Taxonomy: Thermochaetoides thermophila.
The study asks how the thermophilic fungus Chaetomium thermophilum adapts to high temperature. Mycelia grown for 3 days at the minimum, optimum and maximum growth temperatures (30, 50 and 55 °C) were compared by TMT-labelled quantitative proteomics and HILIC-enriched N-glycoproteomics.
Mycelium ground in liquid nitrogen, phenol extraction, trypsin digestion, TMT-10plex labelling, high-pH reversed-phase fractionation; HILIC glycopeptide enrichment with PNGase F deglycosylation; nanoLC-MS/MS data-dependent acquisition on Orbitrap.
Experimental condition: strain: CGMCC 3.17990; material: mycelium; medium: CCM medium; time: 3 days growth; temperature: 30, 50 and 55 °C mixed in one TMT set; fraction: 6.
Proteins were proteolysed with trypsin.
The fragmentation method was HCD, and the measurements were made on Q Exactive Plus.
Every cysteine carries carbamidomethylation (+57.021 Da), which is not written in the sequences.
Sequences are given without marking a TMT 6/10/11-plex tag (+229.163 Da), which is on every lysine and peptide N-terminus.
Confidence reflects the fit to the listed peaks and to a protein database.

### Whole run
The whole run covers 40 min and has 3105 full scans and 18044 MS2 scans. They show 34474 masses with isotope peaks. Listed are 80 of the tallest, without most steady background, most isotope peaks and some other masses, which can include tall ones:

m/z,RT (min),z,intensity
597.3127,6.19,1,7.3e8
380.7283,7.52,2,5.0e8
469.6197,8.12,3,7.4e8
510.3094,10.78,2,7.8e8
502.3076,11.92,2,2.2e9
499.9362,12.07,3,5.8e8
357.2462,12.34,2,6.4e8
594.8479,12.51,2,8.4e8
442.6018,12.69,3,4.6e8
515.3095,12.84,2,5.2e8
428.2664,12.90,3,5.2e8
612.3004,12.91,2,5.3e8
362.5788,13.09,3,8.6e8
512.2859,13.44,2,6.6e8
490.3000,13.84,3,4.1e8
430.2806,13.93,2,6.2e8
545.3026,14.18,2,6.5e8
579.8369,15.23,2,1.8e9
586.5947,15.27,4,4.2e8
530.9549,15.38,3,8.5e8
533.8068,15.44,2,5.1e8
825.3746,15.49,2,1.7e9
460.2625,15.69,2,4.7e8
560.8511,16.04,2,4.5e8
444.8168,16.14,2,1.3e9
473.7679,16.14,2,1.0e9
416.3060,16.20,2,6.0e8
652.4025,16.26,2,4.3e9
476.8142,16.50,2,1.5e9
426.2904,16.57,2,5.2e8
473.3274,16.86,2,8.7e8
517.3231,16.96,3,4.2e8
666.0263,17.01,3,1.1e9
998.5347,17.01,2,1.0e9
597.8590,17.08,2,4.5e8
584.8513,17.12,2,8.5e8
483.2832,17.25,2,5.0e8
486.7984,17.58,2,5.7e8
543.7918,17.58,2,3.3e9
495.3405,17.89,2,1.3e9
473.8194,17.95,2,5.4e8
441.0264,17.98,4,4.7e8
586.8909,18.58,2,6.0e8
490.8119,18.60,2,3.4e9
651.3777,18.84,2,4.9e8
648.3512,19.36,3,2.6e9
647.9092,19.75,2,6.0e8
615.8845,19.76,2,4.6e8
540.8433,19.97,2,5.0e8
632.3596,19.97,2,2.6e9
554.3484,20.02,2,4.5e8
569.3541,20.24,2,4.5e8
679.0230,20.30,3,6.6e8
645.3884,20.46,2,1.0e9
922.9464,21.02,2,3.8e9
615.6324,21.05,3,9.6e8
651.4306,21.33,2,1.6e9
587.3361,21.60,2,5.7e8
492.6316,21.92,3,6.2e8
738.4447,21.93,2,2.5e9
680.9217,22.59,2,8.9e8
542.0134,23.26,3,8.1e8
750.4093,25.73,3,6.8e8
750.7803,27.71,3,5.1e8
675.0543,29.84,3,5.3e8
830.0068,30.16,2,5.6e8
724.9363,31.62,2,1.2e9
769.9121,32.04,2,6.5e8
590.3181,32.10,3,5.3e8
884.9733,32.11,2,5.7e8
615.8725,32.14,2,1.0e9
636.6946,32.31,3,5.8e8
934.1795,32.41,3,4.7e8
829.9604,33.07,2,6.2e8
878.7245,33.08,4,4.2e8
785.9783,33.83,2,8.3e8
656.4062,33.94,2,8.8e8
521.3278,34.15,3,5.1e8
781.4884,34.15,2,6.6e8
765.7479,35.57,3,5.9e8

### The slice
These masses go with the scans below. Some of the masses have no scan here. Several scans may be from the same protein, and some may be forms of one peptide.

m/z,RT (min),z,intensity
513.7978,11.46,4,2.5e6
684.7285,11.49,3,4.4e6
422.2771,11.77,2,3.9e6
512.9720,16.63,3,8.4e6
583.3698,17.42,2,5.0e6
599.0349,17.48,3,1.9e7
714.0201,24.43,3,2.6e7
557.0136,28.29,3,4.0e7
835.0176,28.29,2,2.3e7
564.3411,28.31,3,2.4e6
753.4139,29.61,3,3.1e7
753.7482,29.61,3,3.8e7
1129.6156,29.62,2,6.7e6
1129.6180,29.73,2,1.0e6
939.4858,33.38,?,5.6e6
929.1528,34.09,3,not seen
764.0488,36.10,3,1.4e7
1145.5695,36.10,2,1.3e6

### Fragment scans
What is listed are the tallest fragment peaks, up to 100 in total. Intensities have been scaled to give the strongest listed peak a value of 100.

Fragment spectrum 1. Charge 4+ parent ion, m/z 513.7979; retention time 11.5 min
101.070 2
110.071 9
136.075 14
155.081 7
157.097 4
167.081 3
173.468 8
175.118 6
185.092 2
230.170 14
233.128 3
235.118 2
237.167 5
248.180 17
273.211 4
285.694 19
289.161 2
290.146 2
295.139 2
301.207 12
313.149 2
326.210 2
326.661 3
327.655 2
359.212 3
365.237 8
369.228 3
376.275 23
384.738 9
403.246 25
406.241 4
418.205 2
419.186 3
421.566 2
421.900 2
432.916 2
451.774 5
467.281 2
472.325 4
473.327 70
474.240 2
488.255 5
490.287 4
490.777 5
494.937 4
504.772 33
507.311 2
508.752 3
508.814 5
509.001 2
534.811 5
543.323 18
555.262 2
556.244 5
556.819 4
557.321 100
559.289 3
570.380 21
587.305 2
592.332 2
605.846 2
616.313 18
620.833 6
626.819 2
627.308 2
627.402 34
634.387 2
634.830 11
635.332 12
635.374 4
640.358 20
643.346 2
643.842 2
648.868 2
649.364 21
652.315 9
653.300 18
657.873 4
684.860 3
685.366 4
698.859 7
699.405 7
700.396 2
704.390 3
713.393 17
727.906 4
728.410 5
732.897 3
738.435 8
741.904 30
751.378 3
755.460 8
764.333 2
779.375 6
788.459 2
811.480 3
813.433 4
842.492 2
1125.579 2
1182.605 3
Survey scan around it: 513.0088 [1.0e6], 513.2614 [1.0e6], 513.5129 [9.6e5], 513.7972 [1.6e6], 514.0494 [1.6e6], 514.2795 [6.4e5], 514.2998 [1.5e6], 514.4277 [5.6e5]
Assigned peaks: 557.321 [b9^2], 473.327 [y2], 627.402 [y4], 741.904 [b13^2], 403.246 [b6^2], 376.275 [y1], 570.380 [y3], 649.364 [b11^2], 640.358 [b11-H2O^2], 285.694 [y3^2], 713.393 [b12^2], 230.170 [whole tag], 301.207 [b1], 738.435 [y5-NH3], 755.460 [y5], 155.081 [int PG], 451.774 [b7^2], 237.167 [y2^2], 273.211 [a1], 157.097 [int PS-CO], 732.897 [b13-H2O^2], 167.081 [int PS-H2O], 704.390 [b12-H2O^2], 185.092 [int PS], 634.387 [b4-NH3], 295.139 [int PSQ-H2O], 605.846 [b10^2], 101.070 [imm(Q)], 313.149 [int PSQ], 326.210 [b4^2], 788.459 [b6-NH3], 842.492 [y6]
Peptide: APPRPGPPNPSQGPPK 99%
Source protein: Protein PAL1 (CTHT_0007960, G0RZX4, Chaetomium thermophilum)

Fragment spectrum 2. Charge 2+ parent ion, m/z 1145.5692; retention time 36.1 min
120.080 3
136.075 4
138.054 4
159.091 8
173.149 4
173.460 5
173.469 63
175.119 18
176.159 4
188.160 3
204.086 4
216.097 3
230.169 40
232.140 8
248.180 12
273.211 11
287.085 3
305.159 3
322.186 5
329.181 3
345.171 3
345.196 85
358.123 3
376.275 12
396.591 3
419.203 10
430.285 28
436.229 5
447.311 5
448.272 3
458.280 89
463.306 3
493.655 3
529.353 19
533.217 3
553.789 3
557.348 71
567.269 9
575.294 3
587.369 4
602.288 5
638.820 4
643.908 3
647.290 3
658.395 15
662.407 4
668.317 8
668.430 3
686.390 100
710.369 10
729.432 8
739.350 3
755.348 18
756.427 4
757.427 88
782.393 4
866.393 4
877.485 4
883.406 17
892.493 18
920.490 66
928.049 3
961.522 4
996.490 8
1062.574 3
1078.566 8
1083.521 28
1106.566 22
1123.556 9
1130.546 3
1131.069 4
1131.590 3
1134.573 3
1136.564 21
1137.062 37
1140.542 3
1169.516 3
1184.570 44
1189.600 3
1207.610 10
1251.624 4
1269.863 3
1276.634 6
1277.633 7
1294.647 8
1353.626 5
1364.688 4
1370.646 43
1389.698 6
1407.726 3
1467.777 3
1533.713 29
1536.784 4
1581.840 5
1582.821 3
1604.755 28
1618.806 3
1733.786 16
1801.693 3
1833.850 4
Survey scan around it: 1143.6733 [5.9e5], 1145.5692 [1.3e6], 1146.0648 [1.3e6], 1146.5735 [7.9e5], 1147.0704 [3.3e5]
Assigned peaks: 686.390 [b4], 458.280 [b2], 757.427 [b5], 345.196 [b1], 557.348 [b3], 920.490 [b6], 1184.570 [y10], 1370.646 [y11], 230.169 [whole tag], 1137.062 [precursor-NH3^2], 1533.713 [y12], 1083.521 [y9], 430.285 [a2], 1604.755 [y13], 1106.566 [b7], 1136.564 [precursor-H2O^2], 529.353 [a3], 175.119 [y1], 892.493 [a6], 755.348 [y6], 883.406 [y7], 1733.786 [y14], 658.395 [a4], 1207.610 [b8], 419.203 [y3-NH3], 567.269 [y4], 996.490 [y8], 729.432 [a5], 668.317 [y5], 1294.647 [b9], 159.091 [imm(W)], 1277.633 [b9-H2O M+1], 1276.634 [b9-H2O], 436.229 [y3], 1353.626 [y11-NH3], 322.186 [y2], 136.075 [imm(Y)], 305.159 [y2-NH3], 1407.726 [b10], 216.097 [int QS], 1189.600 [b8-H2O], 329.181 [int SLQ], 120.080 [imm(F)]
Peptide: DLVEAYWTSLQSTMNFR 99%
Source protein: Carbamoyl phosphate synthase arginine-specific large chain, mitochondrial (CTHT_0009410, G0S0B3, Chaetomium thermophilum)

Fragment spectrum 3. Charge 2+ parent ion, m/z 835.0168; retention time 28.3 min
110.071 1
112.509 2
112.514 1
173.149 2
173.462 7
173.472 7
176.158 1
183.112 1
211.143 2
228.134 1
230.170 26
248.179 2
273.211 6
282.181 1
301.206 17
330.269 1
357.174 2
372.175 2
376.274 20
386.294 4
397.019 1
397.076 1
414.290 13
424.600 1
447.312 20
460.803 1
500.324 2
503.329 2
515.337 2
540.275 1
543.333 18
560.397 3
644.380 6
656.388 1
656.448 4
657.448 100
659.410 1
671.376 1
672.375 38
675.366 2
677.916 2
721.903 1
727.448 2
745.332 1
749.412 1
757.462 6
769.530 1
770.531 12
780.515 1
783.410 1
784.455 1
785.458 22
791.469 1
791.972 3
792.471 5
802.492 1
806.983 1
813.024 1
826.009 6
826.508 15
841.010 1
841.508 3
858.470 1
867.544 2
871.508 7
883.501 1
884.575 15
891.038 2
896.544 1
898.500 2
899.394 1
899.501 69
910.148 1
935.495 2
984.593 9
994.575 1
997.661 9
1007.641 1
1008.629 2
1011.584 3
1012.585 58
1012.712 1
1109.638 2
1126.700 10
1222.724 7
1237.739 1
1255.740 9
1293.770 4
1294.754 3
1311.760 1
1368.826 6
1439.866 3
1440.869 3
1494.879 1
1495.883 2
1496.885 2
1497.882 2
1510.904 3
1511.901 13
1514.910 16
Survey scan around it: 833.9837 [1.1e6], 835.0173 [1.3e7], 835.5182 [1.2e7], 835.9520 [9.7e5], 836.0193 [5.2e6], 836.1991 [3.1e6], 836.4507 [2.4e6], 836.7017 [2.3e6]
Assigned peaks: 657.448 [y4], 899.501 [b6], 1012.585 [b7], 672.375 [b4], 230.170 [whole tag], 785.458 [b5], 447.312 [y2], 376.274 [y1], 543.333 [b3], 301.206 [b1], 884.575 [y6], 826.508 [precursor-NH3^2], 414.290 [b2], 770.531 [y5], 1126.700 [y8], 997.661 [y7], 984.593 [a7], 1255.740 [y9], 871.508 [a6], 1222.724 [b9], 644.380 [a4], 1368.826 [y10], 826.009 [precursor-H2O^2], 273.211 [a1], 757.462 [a5], 386.294 [a2], 1293.770 [b10], 560.397 [y3], 1109.638 [b8], 372.175 [int LEE], 515.337 [a3], 357.174 [int EIN], 211.143 [int IP], 867.544 [y6-NH3], 994.575 [b7-H2O], 282.181 [int PIA], 1237.739 [y9-H2O], 228.134 [int IN]
Peptide: ALEEINIPIAK 99%
Source protein: Carbamoyl phosphate synthase arginine-specific large chain, mitochondrial (CTHT_0009410, G0S0B3, Chaetomium thermophilum)

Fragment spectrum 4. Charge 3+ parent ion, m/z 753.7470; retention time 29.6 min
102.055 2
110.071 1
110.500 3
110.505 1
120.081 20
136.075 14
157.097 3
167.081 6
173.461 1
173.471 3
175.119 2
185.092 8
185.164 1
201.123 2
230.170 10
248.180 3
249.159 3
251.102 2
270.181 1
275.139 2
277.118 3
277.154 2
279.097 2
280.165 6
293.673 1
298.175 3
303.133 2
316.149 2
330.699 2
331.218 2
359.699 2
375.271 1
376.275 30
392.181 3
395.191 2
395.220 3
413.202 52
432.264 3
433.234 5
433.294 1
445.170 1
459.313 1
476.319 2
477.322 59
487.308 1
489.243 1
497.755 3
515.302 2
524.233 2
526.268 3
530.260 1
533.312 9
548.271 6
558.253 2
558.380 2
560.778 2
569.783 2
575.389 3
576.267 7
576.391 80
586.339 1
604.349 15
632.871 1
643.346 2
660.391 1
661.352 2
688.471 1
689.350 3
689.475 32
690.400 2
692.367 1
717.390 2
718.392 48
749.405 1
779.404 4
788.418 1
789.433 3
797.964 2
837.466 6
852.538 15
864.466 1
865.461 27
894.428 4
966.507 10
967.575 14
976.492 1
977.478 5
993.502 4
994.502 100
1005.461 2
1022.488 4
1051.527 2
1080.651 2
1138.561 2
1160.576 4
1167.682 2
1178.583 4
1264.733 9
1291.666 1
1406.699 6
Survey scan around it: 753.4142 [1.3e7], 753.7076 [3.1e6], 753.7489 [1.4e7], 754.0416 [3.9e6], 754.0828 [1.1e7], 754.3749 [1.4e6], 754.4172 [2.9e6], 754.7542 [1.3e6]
Assigned peaks: 994.502 [b7], 576.391 [y3], 477.322 [y2], 413.202 [int PSLD], 718.392 [b5], 689.475 [y4], 376.275 [y1], 865.461 [b6], 120.081 [imm(F)], 852.538 [y5], 604.349 [b4], 136.075 [imm(Y)], 966.507 [a7], 230.170 [whole tag], 1264.733 [y9], 533.312 [b3], 185.092 [int PS], 576.267 [int PSLDY], 837.466 [a6], 1406.699 [b11], 280.165 [int PSL-H2O], 167.081 [int PS-H2O], 977.478 [b7-NH3], 1160.576 [b9-H2O], 1178.583 [b9], 157.097 [int PS-CO], 249.159 [int YI-CO], 277.118 [int FE], 432.264 [b2], 298.175 [int PSL], 689.350 [int PSLDYI], 392.181 [int LDY], 690.400 [a5], 316.149 [int SLD], 1167.682 [y8], 1080.651 [y7], 643.346 [y15^3], 251.102 [int DY-CO], 331.218 [b1], 279.097 [int DY], 515.302 [b3-H2O], 558.380 [y3-H2O], 277.154 [int YI], 201.123 [int SL], 102.055 [imm(E)], 1291.666 [b10], 976.492 [b7-H2O], 632.871 [y9^2], 459.313 [y2-H2O], 586.339 [b4-H2O]
Peptide: TTTANFEPSLDYIVTK selected as M+1 99%
Source protein: Carbamoyl phosphate synthase arginine-specific large chain, mitochondrial (CTHT_0009410, G0S0B3, Chaetomium thermophilum)

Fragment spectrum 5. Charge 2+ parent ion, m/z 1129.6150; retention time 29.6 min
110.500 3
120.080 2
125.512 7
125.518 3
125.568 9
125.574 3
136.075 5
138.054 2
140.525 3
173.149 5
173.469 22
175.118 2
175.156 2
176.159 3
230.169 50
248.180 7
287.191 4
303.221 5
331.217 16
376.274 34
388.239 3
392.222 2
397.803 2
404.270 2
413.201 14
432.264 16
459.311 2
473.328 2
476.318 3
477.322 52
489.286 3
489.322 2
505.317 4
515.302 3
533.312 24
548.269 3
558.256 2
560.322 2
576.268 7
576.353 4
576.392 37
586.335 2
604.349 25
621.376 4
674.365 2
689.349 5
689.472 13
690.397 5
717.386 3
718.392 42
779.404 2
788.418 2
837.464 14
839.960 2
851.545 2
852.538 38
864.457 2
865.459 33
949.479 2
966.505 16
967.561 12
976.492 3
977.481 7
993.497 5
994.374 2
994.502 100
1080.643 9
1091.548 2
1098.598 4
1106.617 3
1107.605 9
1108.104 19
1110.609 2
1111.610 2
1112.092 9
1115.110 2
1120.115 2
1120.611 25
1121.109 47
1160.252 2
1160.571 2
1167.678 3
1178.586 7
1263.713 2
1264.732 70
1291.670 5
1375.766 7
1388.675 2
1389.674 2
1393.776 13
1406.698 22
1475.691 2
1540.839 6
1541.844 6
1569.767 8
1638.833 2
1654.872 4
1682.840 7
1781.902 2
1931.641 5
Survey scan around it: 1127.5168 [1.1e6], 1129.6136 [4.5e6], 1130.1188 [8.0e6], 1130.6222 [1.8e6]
Assigned peaks: 994.502 [b7], 1264.732 [y9], 477.322 [y2], 230.169 [whole tag], 1121.109 [precursor-NH3^2], 718.392 [b5], 852.538 [y5], 576.392 [y3], 376.274 [y1], 865.459 [b6], 604.349 [b4], 1120.611 [precursor-H2O^2], 533.312 [b3], 1406.698 [b11], 966.505 [a7], 331.217 [b1], 432.264 [b2], 413.201 [int PSLD], 837.464 [a6], 689.472 [y4], 1393.776 [y10], 967.561 [y6], 1080.643 [y7], 1569.767 [b12], 576.268 [int PSLDY], 1178.586 [b9], 977.481 [b7-NH3], 1375.766 [y10-H2O], 1682.840 [b13], 1541.844 [y11 M+1], 1540.839 [y11], 303.221 [a1], 690.397 [a5], 689.349 [int PSLDYI], 136.075 [imm(Y)], 1291.670 [b10], 505.317 [a3], 1654.872 [y12], 576.353 [a4], 976.492 [b7-H2O], 1167.678 [y8], 515.302 [b3-H2O], 1160.571 [b9-H2O], 120.080 [imm(F)], 1091.548 [b8], 404.270 [a2], 586.335 [b4-H2O], 459.311 [y2-H2O], 1389.674 [b11-NH3], 1388.675 [b11-H2O], 1781.902 [b14]
Peptide: TTTANFEPSLDYIVTK 99%
Source protein: Carbamoyl phosphate synthase arginine-specific large chain, mitochondrial (CTHT_0009410, G0S0B3, Chaetomium thermophilum)

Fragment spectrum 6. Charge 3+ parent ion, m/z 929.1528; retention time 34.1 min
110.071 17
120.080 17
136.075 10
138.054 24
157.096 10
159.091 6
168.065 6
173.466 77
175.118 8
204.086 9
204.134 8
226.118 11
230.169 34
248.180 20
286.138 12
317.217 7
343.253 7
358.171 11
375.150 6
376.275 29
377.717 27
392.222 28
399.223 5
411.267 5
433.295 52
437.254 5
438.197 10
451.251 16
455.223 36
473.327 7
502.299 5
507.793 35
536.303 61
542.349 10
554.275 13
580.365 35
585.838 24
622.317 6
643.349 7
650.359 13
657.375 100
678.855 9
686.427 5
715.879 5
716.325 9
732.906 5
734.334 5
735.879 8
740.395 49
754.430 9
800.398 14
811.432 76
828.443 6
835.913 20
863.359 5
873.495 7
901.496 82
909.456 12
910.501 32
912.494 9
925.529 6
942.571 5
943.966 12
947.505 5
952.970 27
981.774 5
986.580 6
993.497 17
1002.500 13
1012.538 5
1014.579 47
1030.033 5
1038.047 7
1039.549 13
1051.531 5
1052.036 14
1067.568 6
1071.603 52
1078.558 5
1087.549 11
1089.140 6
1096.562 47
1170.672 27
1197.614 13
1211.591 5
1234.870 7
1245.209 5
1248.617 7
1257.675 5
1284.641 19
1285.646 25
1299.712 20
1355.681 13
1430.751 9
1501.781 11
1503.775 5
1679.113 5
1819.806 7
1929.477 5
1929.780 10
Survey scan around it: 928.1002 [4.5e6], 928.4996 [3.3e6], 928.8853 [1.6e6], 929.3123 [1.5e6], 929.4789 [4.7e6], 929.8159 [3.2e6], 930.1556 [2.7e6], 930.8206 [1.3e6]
Assigned peaks: 657.375 [b5], 901.496 [b7], 811.432 [y5], 433.295 [y2], 1071.603 [b9], 740.395 [y4], 1014.579 [b8], 1096.562 [y8], 580.365 [y3], 230.169 [whole tag], 910.501 [y6], 376.275 [y1], 1170.672 [b10], 1285.646 [y10 M+1], 1299.712 [b11], 1284.641 [y10], 120.080 [imm(F)], 1197.614 [y9], 1355.681 [y11], 1039.549 [y7], 286.138 [int GVE], 1501.781 [b13], 542.349 [b4], 157.096 [int GV], 1430.751 [b12], 754.430 [b6], 873.495 [a7], 343.253 [b1], 986.580 [a8], 375.150 [int STGE], 1078.558 [y8-H2O], 399.223 [int LGVE]
Peptide: LAGADPFLGVEMASTGEVACFGK 90%
Source protein: Carbamoyl phosphate synthase arginine-specific large chain, mitochondrial (CTHT_0009410, G0S0B3, Chaetomium thermophilum)

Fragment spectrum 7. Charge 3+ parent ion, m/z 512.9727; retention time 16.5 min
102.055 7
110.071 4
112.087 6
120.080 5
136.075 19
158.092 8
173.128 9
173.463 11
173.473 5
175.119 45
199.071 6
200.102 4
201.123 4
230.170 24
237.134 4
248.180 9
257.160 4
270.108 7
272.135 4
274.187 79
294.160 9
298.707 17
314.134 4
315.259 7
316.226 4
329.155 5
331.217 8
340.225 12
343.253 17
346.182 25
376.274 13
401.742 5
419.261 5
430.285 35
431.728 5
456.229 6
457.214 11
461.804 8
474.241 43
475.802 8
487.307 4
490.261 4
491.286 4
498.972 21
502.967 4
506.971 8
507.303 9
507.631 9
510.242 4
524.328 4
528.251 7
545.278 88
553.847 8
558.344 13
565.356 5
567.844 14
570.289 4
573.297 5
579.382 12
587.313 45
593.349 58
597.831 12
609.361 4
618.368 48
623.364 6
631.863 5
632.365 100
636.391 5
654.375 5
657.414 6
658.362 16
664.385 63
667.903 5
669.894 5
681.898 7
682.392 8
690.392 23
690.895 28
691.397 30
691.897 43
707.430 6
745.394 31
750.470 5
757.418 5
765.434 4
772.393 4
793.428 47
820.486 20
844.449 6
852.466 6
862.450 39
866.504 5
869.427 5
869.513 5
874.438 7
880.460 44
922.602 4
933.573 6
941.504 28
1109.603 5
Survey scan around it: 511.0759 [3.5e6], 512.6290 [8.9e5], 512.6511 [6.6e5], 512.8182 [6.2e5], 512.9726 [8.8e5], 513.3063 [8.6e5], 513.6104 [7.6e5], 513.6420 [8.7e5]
Assigned peaks: 632.365 [b10^2], 274.187 [y2], 587.313 [y5], 175.119 [y1], 941.504 [y9], 230.170 [whole tag], 820.486 [b6-NH3], 343.253 [b1], 298.707 [b3^2], 567.844 [b9^2], 597.831 [y11^2], 579.382 [b3-NH3], 294.160 [y5^2], 507.303 [precursor-H2O^3 M+1], 682.392 [y6-H2O], 506.971 [precursor-H2O^3], 475.802 [b7^2], 158.092 [y1-NH3], 681.898 [b11^2], 102.055 [imm(E)], 315.259 [a1], 933.573 [b7-NH3], 112.087 [imm(R-NH3)], 623.364 [b10-H2O^2], 844.449 [y8], 757.418 [y7], 419.261 [b6^2], 314.134 [int PSE], 570.289 [y5-NH3], 490.261 [y4], 257.160 [y2-NH3], 524.328 [b8^2]
Peptide: LPRPSGIPSEVR 99%
Source protein: Carbamoyl phosphate synthase arginine-specific large chain, mitochondrial (CTHT_0009410, G0S0B3, Chaetomium thermophilum)

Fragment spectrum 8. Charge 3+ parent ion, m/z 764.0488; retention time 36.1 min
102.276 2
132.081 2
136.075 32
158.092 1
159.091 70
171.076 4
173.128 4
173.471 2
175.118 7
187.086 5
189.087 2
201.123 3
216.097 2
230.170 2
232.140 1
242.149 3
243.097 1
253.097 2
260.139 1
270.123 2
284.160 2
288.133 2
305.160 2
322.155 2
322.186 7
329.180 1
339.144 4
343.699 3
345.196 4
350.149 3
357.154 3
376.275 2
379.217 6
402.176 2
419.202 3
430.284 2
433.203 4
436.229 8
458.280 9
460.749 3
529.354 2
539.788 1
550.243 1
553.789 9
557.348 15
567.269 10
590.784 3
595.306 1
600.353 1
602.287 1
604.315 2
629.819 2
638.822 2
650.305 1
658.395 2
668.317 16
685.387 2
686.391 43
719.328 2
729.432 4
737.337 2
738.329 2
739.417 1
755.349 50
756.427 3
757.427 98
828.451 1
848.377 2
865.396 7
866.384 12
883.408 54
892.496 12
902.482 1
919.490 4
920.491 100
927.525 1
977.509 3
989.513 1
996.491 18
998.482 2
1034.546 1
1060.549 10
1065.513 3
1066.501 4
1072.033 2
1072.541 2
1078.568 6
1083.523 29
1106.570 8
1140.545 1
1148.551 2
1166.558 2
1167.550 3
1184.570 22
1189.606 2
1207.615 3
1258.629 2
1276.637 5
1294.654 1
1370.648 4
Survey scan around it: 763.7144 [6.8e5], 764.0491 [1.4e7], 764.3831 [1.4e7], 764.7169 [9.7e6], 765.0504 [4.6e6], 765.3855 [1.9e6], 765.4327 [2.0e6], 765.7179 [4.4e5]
The same neutral mass as scan 2, in a different charge state and at about the same time. Shared peaks include scan 2's y4, y5, y6, y7, y8, y9, y10 and y11.
Assigned peaks: 920.491 [b6], 757.427 [b5], 159.091 [imm(W)], 883.408 [y7], 755.349 [y6], 686.391 [b4], 136.075 [imm(Y)], 1083.523 [y9], 1184.570 [y10], 996.491 [y8], 668.317 [y5], 557.348 [b3], 892.496 [a6], 866.384 [y7-NH3], 567.269 [y4], 458.280 [b2], 436.229 [y3], 1106.570 [b7], 175.118 [y1], 322.186 [y2], 865.396 [y7-H2O], 1078.568 [a7], 1276.637 [b9-H2O], 173.128 [int SL-CO], 729.432 [a5], 171.076 [int TS-H2O], 1066.501 [y9-NH3], 1370.648 [y11], 433.203 [y7-H2O^2], 345.196 [b1], 1065.513 [y9-H2O], 242.149 [int LQ], 419.202 [y3-NH3], 350.149 [int YW], 1207.615 [b8], 1167.550 [y10-NH3], 201.123 [int SL], 658.395 [a4], 288.133 [int WT], 738.329 [y6-NH3], 430.284 [a2], 737.337 [y6-H2O], 322.155 [int YW-CO], 1189.606 [b8-H2O], 305.160 [y2-NH3], 1166.558 [y10-H2O], 270.123 [int WT-H2O], 230.170 [whole tag], 529.354 [a3], 216.097 [int QS], 189.087 [int TS], 902.482 [b6-H2O], 1294.654 [b9], 739.417 [b5-H2O], 550.243 [y4-NH3], 650.305 [y5-H2O], 260.139 [int WT-CO], 329.180 [int SLQ], 158.092 [y1-NH3]
Peptide: DLVEAYWTSLQSTMNFR 99%
Source protein: Carbamoyl phosphate synthase arginine-specific large chain, mitochondrial (CTHT_0009410, G0S0B3, Chaetomium thermophilum)

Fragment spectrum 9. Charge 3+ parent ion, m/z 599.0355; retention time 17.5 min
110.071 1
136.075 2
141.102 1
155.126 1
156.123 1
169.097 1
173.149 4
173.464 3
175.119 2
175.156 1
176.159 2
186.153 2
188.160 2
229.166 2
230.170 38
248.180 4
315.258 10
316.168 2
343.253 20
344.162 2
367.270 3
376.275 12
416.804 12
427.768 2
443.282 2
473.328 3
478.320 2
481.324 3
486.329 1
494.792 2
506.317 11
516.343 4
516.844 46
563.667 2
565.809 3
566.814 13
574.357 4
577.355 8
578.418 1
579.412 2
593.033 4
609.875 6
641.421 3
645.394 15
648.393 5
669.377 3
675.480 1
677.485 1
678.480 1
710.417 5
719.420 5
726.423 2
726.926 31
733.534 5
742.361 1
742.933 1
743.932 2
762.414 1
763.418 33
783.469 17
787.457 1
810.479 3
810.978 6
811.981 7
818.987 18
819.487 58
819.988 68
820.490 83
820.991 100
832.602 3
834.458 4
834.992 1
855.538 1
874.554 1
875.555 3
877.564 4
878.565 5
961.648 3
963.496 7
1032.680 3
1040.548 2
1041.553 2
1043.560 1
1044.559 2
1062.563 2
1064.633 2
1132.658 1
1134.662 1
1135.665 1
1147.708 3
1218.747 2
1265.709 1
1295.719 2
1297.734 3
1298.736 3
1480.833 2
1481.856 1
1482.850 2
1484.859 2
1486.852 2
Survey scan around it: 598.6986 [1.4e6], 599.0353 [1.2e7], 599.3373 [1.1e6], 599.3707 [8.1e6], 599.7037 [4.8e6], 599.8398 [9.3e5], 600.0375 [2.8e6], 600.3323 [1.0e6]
Assigned peaks: 516.844 [y5^2], 230.170 [whole tag], 763.418 [b5], 726.926 [y9^2], 343.253 [b1], 645.394 [y8^2], 376.275 [y1], 416.804 [y3^2], 506.317 [b2], 315.258 [a1], 577.355 [b3], 963.496 [b7], 609.875 [y7^2], 710.417 [b9^2], 733.534 [y2], 648.393 [b4], 574.357 [y6^2], 593.033 [precursor-H2O^3], 834.458 [b6], 1032.680 [y5], 481.324 [y4^2], 832.602 [y3], 367.270 [y2^2], 1147.708 [y6], 961.648 [y4], 136.075 [imm(Y)], 478.320 [a2], 1218.747 [y7], 1062.563 [b8], 1044.559 [b8-H2O]
Peptide: LYAADAEVKK 99%
Source protein: Carbamoyl phosphate synthase arginine-specific large chain, mitochondrial (CTHT_0009410, G0S0B3, Chaetomium thermophilum)

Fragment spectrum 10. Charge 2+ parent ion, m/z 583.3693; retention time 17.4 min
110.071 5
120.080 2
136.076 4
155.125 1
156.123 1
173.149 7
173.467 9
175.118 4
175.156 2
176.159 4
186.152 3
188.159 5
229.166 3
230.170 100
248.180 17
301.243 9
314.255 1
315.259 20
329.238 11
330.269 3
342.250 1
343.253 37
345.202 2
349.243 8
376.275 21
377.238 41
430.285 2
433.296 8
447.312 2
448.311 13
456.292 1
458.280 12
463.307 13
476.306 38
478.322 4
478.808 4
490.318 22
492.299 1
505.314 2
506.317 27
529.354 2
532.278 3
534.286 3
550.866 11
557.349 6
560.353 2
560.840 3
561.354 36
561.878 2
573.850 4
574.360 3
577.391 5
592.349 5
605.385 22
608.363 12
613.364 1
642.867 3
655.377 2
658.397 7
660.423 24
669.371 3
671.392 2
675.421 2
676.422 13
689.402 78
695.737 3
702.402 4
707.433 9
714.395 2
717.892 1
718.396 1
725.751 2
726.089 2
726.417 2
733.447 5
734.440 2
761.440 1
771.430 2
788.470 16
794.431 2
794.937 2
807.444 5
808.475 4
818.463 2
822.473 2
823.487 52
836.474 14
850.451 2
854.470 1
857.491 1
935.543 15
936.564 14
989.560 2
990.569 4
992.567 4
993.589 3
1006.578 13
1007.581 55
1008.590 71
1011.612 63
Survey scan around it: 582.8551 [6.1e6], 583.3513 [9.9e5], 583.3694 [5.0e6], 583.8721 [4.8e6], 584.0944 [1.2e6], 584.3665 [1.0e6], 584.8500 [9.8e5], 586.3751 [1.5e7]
Assigned peaks: 230.170 [whole tag], 823.487 [y6], 343.253 [b1], 561.354 [y4], 506.317 [b2], 660.423 [y5], 605.385 [b3], 490.318 [y3], 376.275 [y1], 315.259 [a1], 676.422 [b4], 433.296 [y2], 577.391 [a3], 733.447 [b5], 136.076 [imm(Y)], 478.322 [a2], 574.360 [precursor-H2O^2]
Peptide: IYVAGGK 99%
Source protein: WD repeat-containing protein JIP5 (CTHT_0048010, G0SAW3, Chaetomium thermophilum)

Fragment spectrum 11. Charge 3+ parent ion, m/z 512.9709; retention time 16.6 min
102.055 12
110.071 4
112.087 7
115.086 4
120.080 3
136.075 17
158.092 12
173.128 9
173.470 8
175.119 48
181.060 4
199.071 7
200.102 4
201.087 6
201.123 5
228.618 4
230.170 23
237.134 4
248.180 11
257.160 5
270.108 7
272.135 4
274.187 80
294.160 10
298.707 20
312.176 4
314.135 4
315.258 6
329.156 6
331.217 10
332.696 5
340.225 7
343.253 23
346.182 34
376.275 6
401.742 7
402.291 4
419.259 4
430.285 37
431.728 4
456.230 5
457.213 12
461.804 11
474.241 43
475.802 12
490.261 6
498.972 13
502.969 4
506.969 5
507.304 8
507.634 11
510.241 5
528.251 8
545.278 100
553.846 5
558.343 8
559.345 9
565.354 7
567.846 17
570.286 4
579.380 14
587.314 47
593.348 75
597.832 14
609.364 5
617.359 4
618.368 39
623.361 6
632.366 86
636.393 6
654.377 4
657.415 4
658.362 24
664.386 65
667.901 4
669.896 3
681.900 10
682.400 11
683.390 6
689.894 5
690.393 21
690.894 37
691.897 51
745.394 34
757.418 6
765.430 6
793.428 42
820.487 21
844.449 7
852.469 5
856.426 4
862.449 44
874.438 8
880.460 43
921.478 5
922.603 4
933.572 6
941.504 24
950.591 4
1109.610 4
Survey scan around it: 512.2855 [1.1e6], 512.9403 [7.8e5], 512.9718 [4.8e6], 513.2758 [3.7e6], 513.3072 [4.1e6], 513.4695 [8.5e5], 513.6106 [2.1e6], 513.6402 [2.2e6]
Same precursor as scan 7 and at about the same time. The peaks in common include scan 7's y2, y4, y5, y5^2, y7, y8, y9 and y11^2.
Assigned peaks: 632.366 [b10^2], 274.187 [y2], 175.119 [y1], 587.314 [y5], 941.504 [y9], 343.253 [b1], 230.170 [whole tag], 820.487 [b6-NH3], 298.707 [b3^2], 567.846 [b9^2], 579.380 [b3-NH3], 597.832 [y11^2], 158.092 [y1-NH3], 102.055 [imm(E)], 475.802 [b7^2], 507.634 [precursor-H2O^3 M+2], 682.400 [b11^2 M+1], 294.160 [y5^2], 681.900 [b11^2], 507.304 [precursor-H2O^3 M+1], 844.449 [y8], 112.087 [imm(R-NH3)], 490.261 [y4], 623.361 [b10-H2O^2], 315.258 [a1], 933.572 [b7-NH3], 757.418 [y7], 506.969 [precursor-H2O^3], 257.160 [y2-NH3], 950.591 [b7], 419.259 [b6^2], 922.603 [a7], 314.135 [int PSE], 570.286 [y5-NH3]
Peptide: LPRPSGIPSEVR 99%
Source protein: Carbamoyl phosphate synthase arginine-specific large chain, mitochondrial (CTHT_0009410, G0S0B3, Chaetomium thermophilum)

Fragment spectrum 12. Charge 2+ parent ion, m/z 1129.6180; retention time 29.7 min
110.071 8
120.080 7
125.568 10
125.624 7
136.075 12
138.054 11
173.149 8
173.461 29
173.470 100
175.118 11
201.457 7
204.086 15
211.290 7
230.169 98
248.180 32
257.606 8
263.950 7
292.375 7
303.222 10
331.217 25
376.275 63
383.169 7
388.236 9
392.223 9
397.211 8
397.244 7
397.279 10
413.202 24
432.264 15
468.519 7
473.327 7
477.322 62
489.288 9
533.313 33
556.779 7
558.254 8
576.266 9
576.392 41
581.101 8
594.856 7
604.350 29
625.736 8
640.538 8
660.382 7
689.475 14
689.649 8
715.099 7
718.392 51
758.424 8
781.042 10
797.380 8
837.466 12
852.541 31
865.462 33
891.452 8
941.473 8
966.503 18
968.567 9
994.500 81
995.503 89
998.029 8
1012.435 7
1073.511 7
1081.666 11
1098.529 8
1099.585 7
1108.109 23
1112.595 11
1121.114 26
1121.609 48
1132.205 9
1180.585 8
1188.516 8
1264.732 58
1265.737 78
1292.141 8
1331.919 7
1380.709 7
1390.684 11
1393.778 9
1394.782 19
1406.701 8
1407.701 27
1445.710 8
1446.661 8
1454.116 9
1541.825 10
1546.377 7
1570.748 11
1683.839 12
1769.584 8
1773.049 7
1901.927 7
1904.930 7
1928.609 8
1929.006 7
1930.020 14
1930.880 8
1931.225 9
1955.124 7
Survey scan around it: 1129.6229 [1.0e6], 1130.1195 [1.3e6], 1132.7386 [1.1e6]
Same precursor as scan 5 and at about the same time. Shared peaks include that scan's b11, y1, y2, y3, y4, y5, y9 and y10.
Assigned peaks: 230.169 [whole tag], 995.503 [b7 M+1], 994.500 [b7], 1265.737 [y9 M+1], 376.275 [y1], 477.322 [y2], 1264.732 [y9], 718.392 [b5], 1121.609 [precursor-NH3^2 M+1], 576.392 [y3], 533.313 [b3], 865.462 [b6], 852.541 [y5], 604.350 [b4], 1121.114 [precursor-NH3^2], 331.217 [b1], 413.202 [int PSLD], 966.503 [a7], 432.264 [b2], 689.475 [y4], 136.075 [imm(Y)], 837.466 [a6], 303.222 [a1], 1393.778 [y10], 576.266 [int PSLDY], 1406.701 [b11], 120.080 [imm(F)]
Peptide: TTTANFEPSLDYIVTK 99%
Source protein: Carbamoyl phosphate synthase arginine-specific large chain, mitochondrial (CTHT_0009410, G0S0B3, Chaetomium thermophilum)

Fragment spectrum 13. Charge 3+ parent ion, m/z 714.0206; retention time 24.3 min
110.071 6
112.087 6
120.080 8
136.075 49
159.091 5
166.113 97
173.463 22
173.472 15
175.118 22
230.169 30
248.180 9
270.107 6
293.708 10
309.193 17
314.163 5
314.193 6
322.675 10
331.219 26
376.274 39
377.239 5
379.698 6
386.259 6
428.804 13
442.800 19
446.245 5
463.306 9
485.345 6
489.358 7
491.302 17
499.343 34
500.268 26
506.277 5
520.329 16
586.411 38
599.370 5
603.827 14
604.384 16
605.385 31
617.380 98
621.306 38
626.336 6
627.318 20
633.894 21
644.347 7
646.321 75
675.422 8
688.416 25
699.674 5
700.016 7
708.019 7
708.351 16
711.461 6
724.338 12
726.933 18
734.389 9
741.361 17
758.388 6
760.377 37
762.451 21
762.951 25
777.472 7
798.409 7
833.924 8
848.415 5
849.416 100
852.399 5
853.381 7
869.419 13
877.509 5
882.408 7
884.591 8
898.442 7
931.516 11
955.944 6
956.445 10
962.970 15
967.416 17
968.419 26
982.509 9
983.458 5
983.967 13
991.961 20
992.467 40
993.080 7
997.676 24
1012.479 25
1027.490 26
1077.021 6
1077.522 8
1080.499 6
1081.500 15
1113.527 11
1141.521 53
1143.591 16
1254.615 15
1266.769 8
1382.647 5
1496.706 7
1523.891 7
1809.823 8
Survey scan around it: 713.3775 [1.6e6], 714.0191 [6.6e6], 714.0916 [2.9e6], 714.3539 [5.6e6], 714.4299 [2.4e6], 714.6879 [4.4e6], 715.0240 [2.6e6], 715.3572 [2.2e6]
Assigned peaks: 849.416 [b5], 166.113 [y2^2], 646.321 [y10^2], 1141.521 [b7], 136.075 [imm(Y)], 621.306 [b3], 760.377 [y12^2], 230.169 [whole tag], 331.219 [y2], 500.268 [y8^2], 1012.479 [b6], 175.118 [y1], 627.318 [y5-NH3], 741.361 [y6-NH3], 708.351 [precursor-NH3^3], 1254.615 [b8], 869.419 [y7-NH3], 1113.527 [a7], 322.675 [y5^2], 734.389 [b4], 982.509 [y8-NH3], 120.080 [imm(F)], 1809.823 [b13], 708.019 [precursor-H2O^3], 882.408 [y14^2], 1496.706 [b10], 644.347 [y5], 379.698 [y6^2], 626.336 [y5-H2O], 314.193 [y2-NH3], 112.087 [imm(R-NH3)], 758.388 [y6], 377.239 [b1], 314.163 [y5-NH3^2], 506.277 [b2], 446.245 [y3]
Peptide: FEDLDYELQNPTDRR 99%
Source protein: Carbamoyl phosphate synthase arginine-specific large chain, mitochondrial (CTHT_0009410, G0S0B3, Chaetomium thermophilum)

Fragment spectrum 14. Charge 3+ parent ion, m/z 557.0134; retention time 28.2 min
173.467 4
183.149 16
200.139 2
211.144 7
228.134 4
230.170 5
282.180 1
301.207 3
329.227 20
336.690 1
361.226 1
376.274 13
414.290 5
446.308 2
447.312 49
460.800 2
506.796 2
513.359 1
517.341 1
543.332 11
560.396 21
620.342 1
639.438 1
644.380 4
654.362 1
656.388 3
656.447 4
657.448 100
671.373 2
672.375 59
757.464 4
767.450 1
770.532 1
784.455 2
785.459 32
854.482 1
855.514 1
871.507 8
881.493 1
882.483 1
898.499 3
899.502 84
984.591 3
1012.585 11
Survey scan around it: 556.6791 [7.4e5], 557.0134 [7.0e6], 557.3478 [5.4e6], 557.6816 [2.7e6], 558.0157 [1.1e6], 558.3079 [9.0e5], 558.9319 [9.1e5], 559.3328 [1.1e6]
Same neutral mass as scan 3, at another charge and at about the same time. Recurring here: scan 3's b5, b6, b7, y1, y2, y3, y4 and y5.
Assigned peaks: 657.448 [y4], 899.502 [b6], 672.375 [b4], 447.312 [y2], 785.459 [b5], 560.396 [y3], 329.227 [y4^2], 183.149 [int IP-CO], 376.274 [y1], 543.332 [b3], 1012.585 [b7], 871.507 [a6], 211.144 [int IP], 230.170 [whole tag], 414.290 [b2], 644.380 [a4], 757.464 [a5], 228.134 [int IN], 984.591 [a7], 301.207 [b1], 200.139 [int IN-CO], 282.180 [int PIA], 770.532 [y5], 882.483 [b6-NH3], 881.493 [b6-H2O], 767.450 [b5-H2O], 654.362 [b4-H2O], 639.438 [y4-H2O]
Peptide: ALEEINIPIAK 99%
Source protein: Carbamoyl phosphate synthase arginine-specific large chain, mitochondrial (CTHT_0009410, G0S0B3, Chaetomium thermophilum)

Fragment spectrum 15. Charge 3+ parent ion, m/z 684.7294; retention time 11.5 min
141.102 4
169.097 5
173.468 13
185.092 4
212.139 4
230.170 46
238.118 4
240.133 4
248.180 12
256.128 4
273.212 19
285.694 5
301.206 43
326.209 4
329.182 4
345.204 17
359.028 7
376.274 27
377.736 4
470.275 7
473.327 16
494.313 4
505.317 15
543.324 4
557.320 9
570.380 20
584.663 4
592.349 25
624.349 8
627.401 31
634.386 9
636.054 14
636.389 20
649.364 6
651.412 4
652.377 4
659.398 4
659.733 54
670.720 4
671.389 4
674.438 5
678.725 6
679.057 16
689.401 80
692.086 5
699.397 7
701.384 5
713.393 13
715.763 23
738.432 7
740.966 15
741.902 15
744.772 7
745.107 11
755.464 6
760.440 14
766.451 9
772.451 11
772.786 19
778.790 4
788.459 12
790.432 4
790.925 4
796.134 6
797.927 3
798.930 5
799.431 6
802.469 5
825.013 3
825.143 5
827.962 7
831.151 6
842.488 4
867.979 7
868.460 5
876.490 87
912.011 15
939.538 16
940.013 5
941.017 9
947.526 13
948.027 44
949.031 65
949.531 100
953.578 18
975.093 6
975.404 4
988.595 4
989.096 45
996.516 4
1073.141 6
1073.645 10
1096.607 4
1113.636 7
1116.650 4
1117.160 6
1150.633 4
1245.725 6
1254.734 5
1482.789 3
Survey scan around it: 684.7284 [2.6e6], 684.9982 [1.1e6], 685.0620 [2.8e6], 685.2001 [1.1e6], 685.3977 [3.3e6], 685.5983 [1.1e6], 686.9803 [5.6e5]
The same neutral mass as scan 1, in a different charge state and at about the same time. Recurring here: scan 1's b13^2, y1, y2, y3, y3^2, y4, y5 and y6.
Assigned peaks: 876.490 [y15^2], 230.170 [whole tag], 301.206 [b1], 627.401 [y4], 376.274 [y1], 570.380 [y3], 273.212 [a1], 939.538 [y7], 679.057 [precursor-NH3^3], 473.327 [y2], 741.902 [b13^2], 713.393 [b12^2], 788.459 [b6-NH3], 557.320 [b9^2], 634.386 [b4-NH3], 624.349 [y10^2], 827.962 [y14^2], 738.432 [y5-NH3], 867.979 [y15-NH3^2], 470.275 [y7^2], 1113.636 [b9], 755.464 [y5], 649.364 [b11^2], 678.725 [precursor-H2O^3], 701.384 [y12^2], 285.694 [y3^2], 1150.633 [y9], 1096.607 [b9-NH3], 842.488 [y6], 790.432 [b14^2], 326.209 [b4^2], 584.663 [y15^3], 651.412 [b4], 1482.789 [b13]
Peptide: APPRPGPPNPSQGPPK 99%
Source protein: Protein PAL1 (CTHT_0007960, G0RZX4, Chaetomium thermophilum)

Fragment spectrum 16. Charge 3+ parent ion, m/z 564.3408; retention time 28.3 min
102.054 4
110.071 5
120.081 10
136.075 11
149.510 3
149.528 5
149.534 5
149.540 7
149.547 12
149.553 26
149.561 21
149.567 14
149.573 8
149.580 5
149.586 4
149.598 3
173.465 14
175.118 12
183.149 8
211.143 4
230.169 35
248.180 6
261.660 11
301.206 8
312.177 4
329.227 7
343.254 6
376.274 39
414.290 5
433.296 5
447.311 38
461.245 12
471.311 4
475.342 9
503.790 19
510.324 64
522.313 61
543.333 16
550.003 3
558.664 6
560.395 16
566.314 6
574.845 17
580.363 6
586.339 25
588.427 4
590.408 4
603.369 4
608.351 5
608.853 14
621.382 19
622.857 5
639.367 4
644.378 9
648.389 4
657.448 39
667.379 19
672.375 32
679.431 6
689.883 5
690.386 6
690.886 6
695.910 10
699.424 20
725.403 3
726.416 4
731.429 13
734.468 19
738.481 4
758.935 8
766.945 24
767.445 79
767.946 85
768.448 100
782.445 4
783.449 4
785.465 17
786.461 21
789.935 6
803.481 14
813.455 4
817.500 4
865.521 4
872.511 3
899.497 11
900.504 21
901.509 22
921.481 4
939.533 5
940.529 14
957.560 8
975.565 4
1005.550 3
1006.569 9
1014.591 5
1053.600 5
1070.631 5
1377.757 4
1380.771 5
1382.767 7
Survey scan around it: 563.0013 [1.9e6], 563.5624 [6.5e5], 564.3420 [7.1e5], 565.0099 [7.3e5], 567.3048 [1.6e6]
Assigned peaks: no ion series assigned
Peptide: unknown

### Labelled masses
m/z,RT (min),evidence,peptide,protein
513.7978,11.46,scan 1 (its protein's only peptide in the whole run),APPRPGPPNPSQGPPK,Protein PAL1 (G0RZX4) (rests on one peptide)
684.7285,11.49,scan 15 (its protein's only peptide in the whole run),APPRPGPPNPSQGPPK,Protein PAL1 (G0RZX4) (rests on one peptide)
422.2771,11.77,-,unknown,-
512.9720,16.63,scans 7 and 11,LPRPSGIPSEVR,"Carbamoyl phosphate synthase arginine-specific large chain, mitochondrial (G0S0B3)"
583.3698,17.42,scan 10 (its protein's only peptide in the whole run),IYVAGGK,WD repeat-containing protein JIP5 (G0SAW3) (rests on one peptide)
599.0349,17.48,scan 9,LYAADAEVKK,"Carbamoyl phosphate synthase arginine-specific large chain, mitochondrial (G0S0B3)"
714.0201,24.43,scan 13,FEDLDYELQNPTDRR,"Carbamoyl phosphate synthase arginine-specific large chain, mitochondrial (G0S0B3)"
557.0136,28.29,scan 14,ALEEINIPIAK,"Carbamoyl phosphate synthase arginine-specific large chain, mitochondrial (G0S0B3)"
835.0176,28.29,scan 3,ALEEINIPIAK,"Carbamoyl phosphate synthase arginine-specific large chain, mitochondrial (G0S0B3)"
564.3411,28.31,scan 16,unknown,-
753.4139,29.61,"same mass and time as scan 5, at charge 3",TTTANFEPSLDYIVTK,"Carbamoyl phosphate synthase arginine-specific large chain, mitochondrial (G0S0B3)"
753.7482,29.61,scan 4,TTTANFEPSLDYIVTK selected as M+1,"Carbamoyl phosphate synthase arginine-specific large chain, mitochondrial (G0S0B3)"
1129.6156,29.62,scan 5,TTTANFEPSLDYIVTK,"Carbamoyl phosphate synthase arginine-specific large chain, mitochondrial (G0S0B3)"
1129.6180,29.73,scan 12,TTTANFEPSLDYIVTK,"Carbamoyl phosphate synthase arginine-specific large chain, mitochondrial (G0S0B3)"
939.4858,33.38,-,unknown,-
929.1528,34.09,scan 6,LAGADPFLGVEMASTGEVACFGK,"Carbamoyl phosphate synthase arginine-specific large chain, mitochondrial (G0S0B3)"
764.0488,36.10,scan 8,DLVEAYWTSLQSTMNFR,"Carbamoyl phosphate synthase arginine-specific large chain, mitochondrial (G0S0B3)"
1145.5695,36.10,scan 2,DLVEAYWTSLQSTMNFR,"Carbamoyl phosphate synthase arginine-specific large chain, mitochondrial (G0S0B3)"

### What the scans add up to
- Scans 2, 3, 4, 5, 6, 7, 8, 9, 11, 12, 13 and 14: 7 peptides of Carbamoyl phosphate synthase arginine-specific large chain, mitochondrial (CTHT_0009410, G0S0B3, Chaetomium thermophilum). These scans cover residues 219-229, 423-438, 494-508, 1127-1166, 1199-1208 and 1292-1303 of its 1314 residues.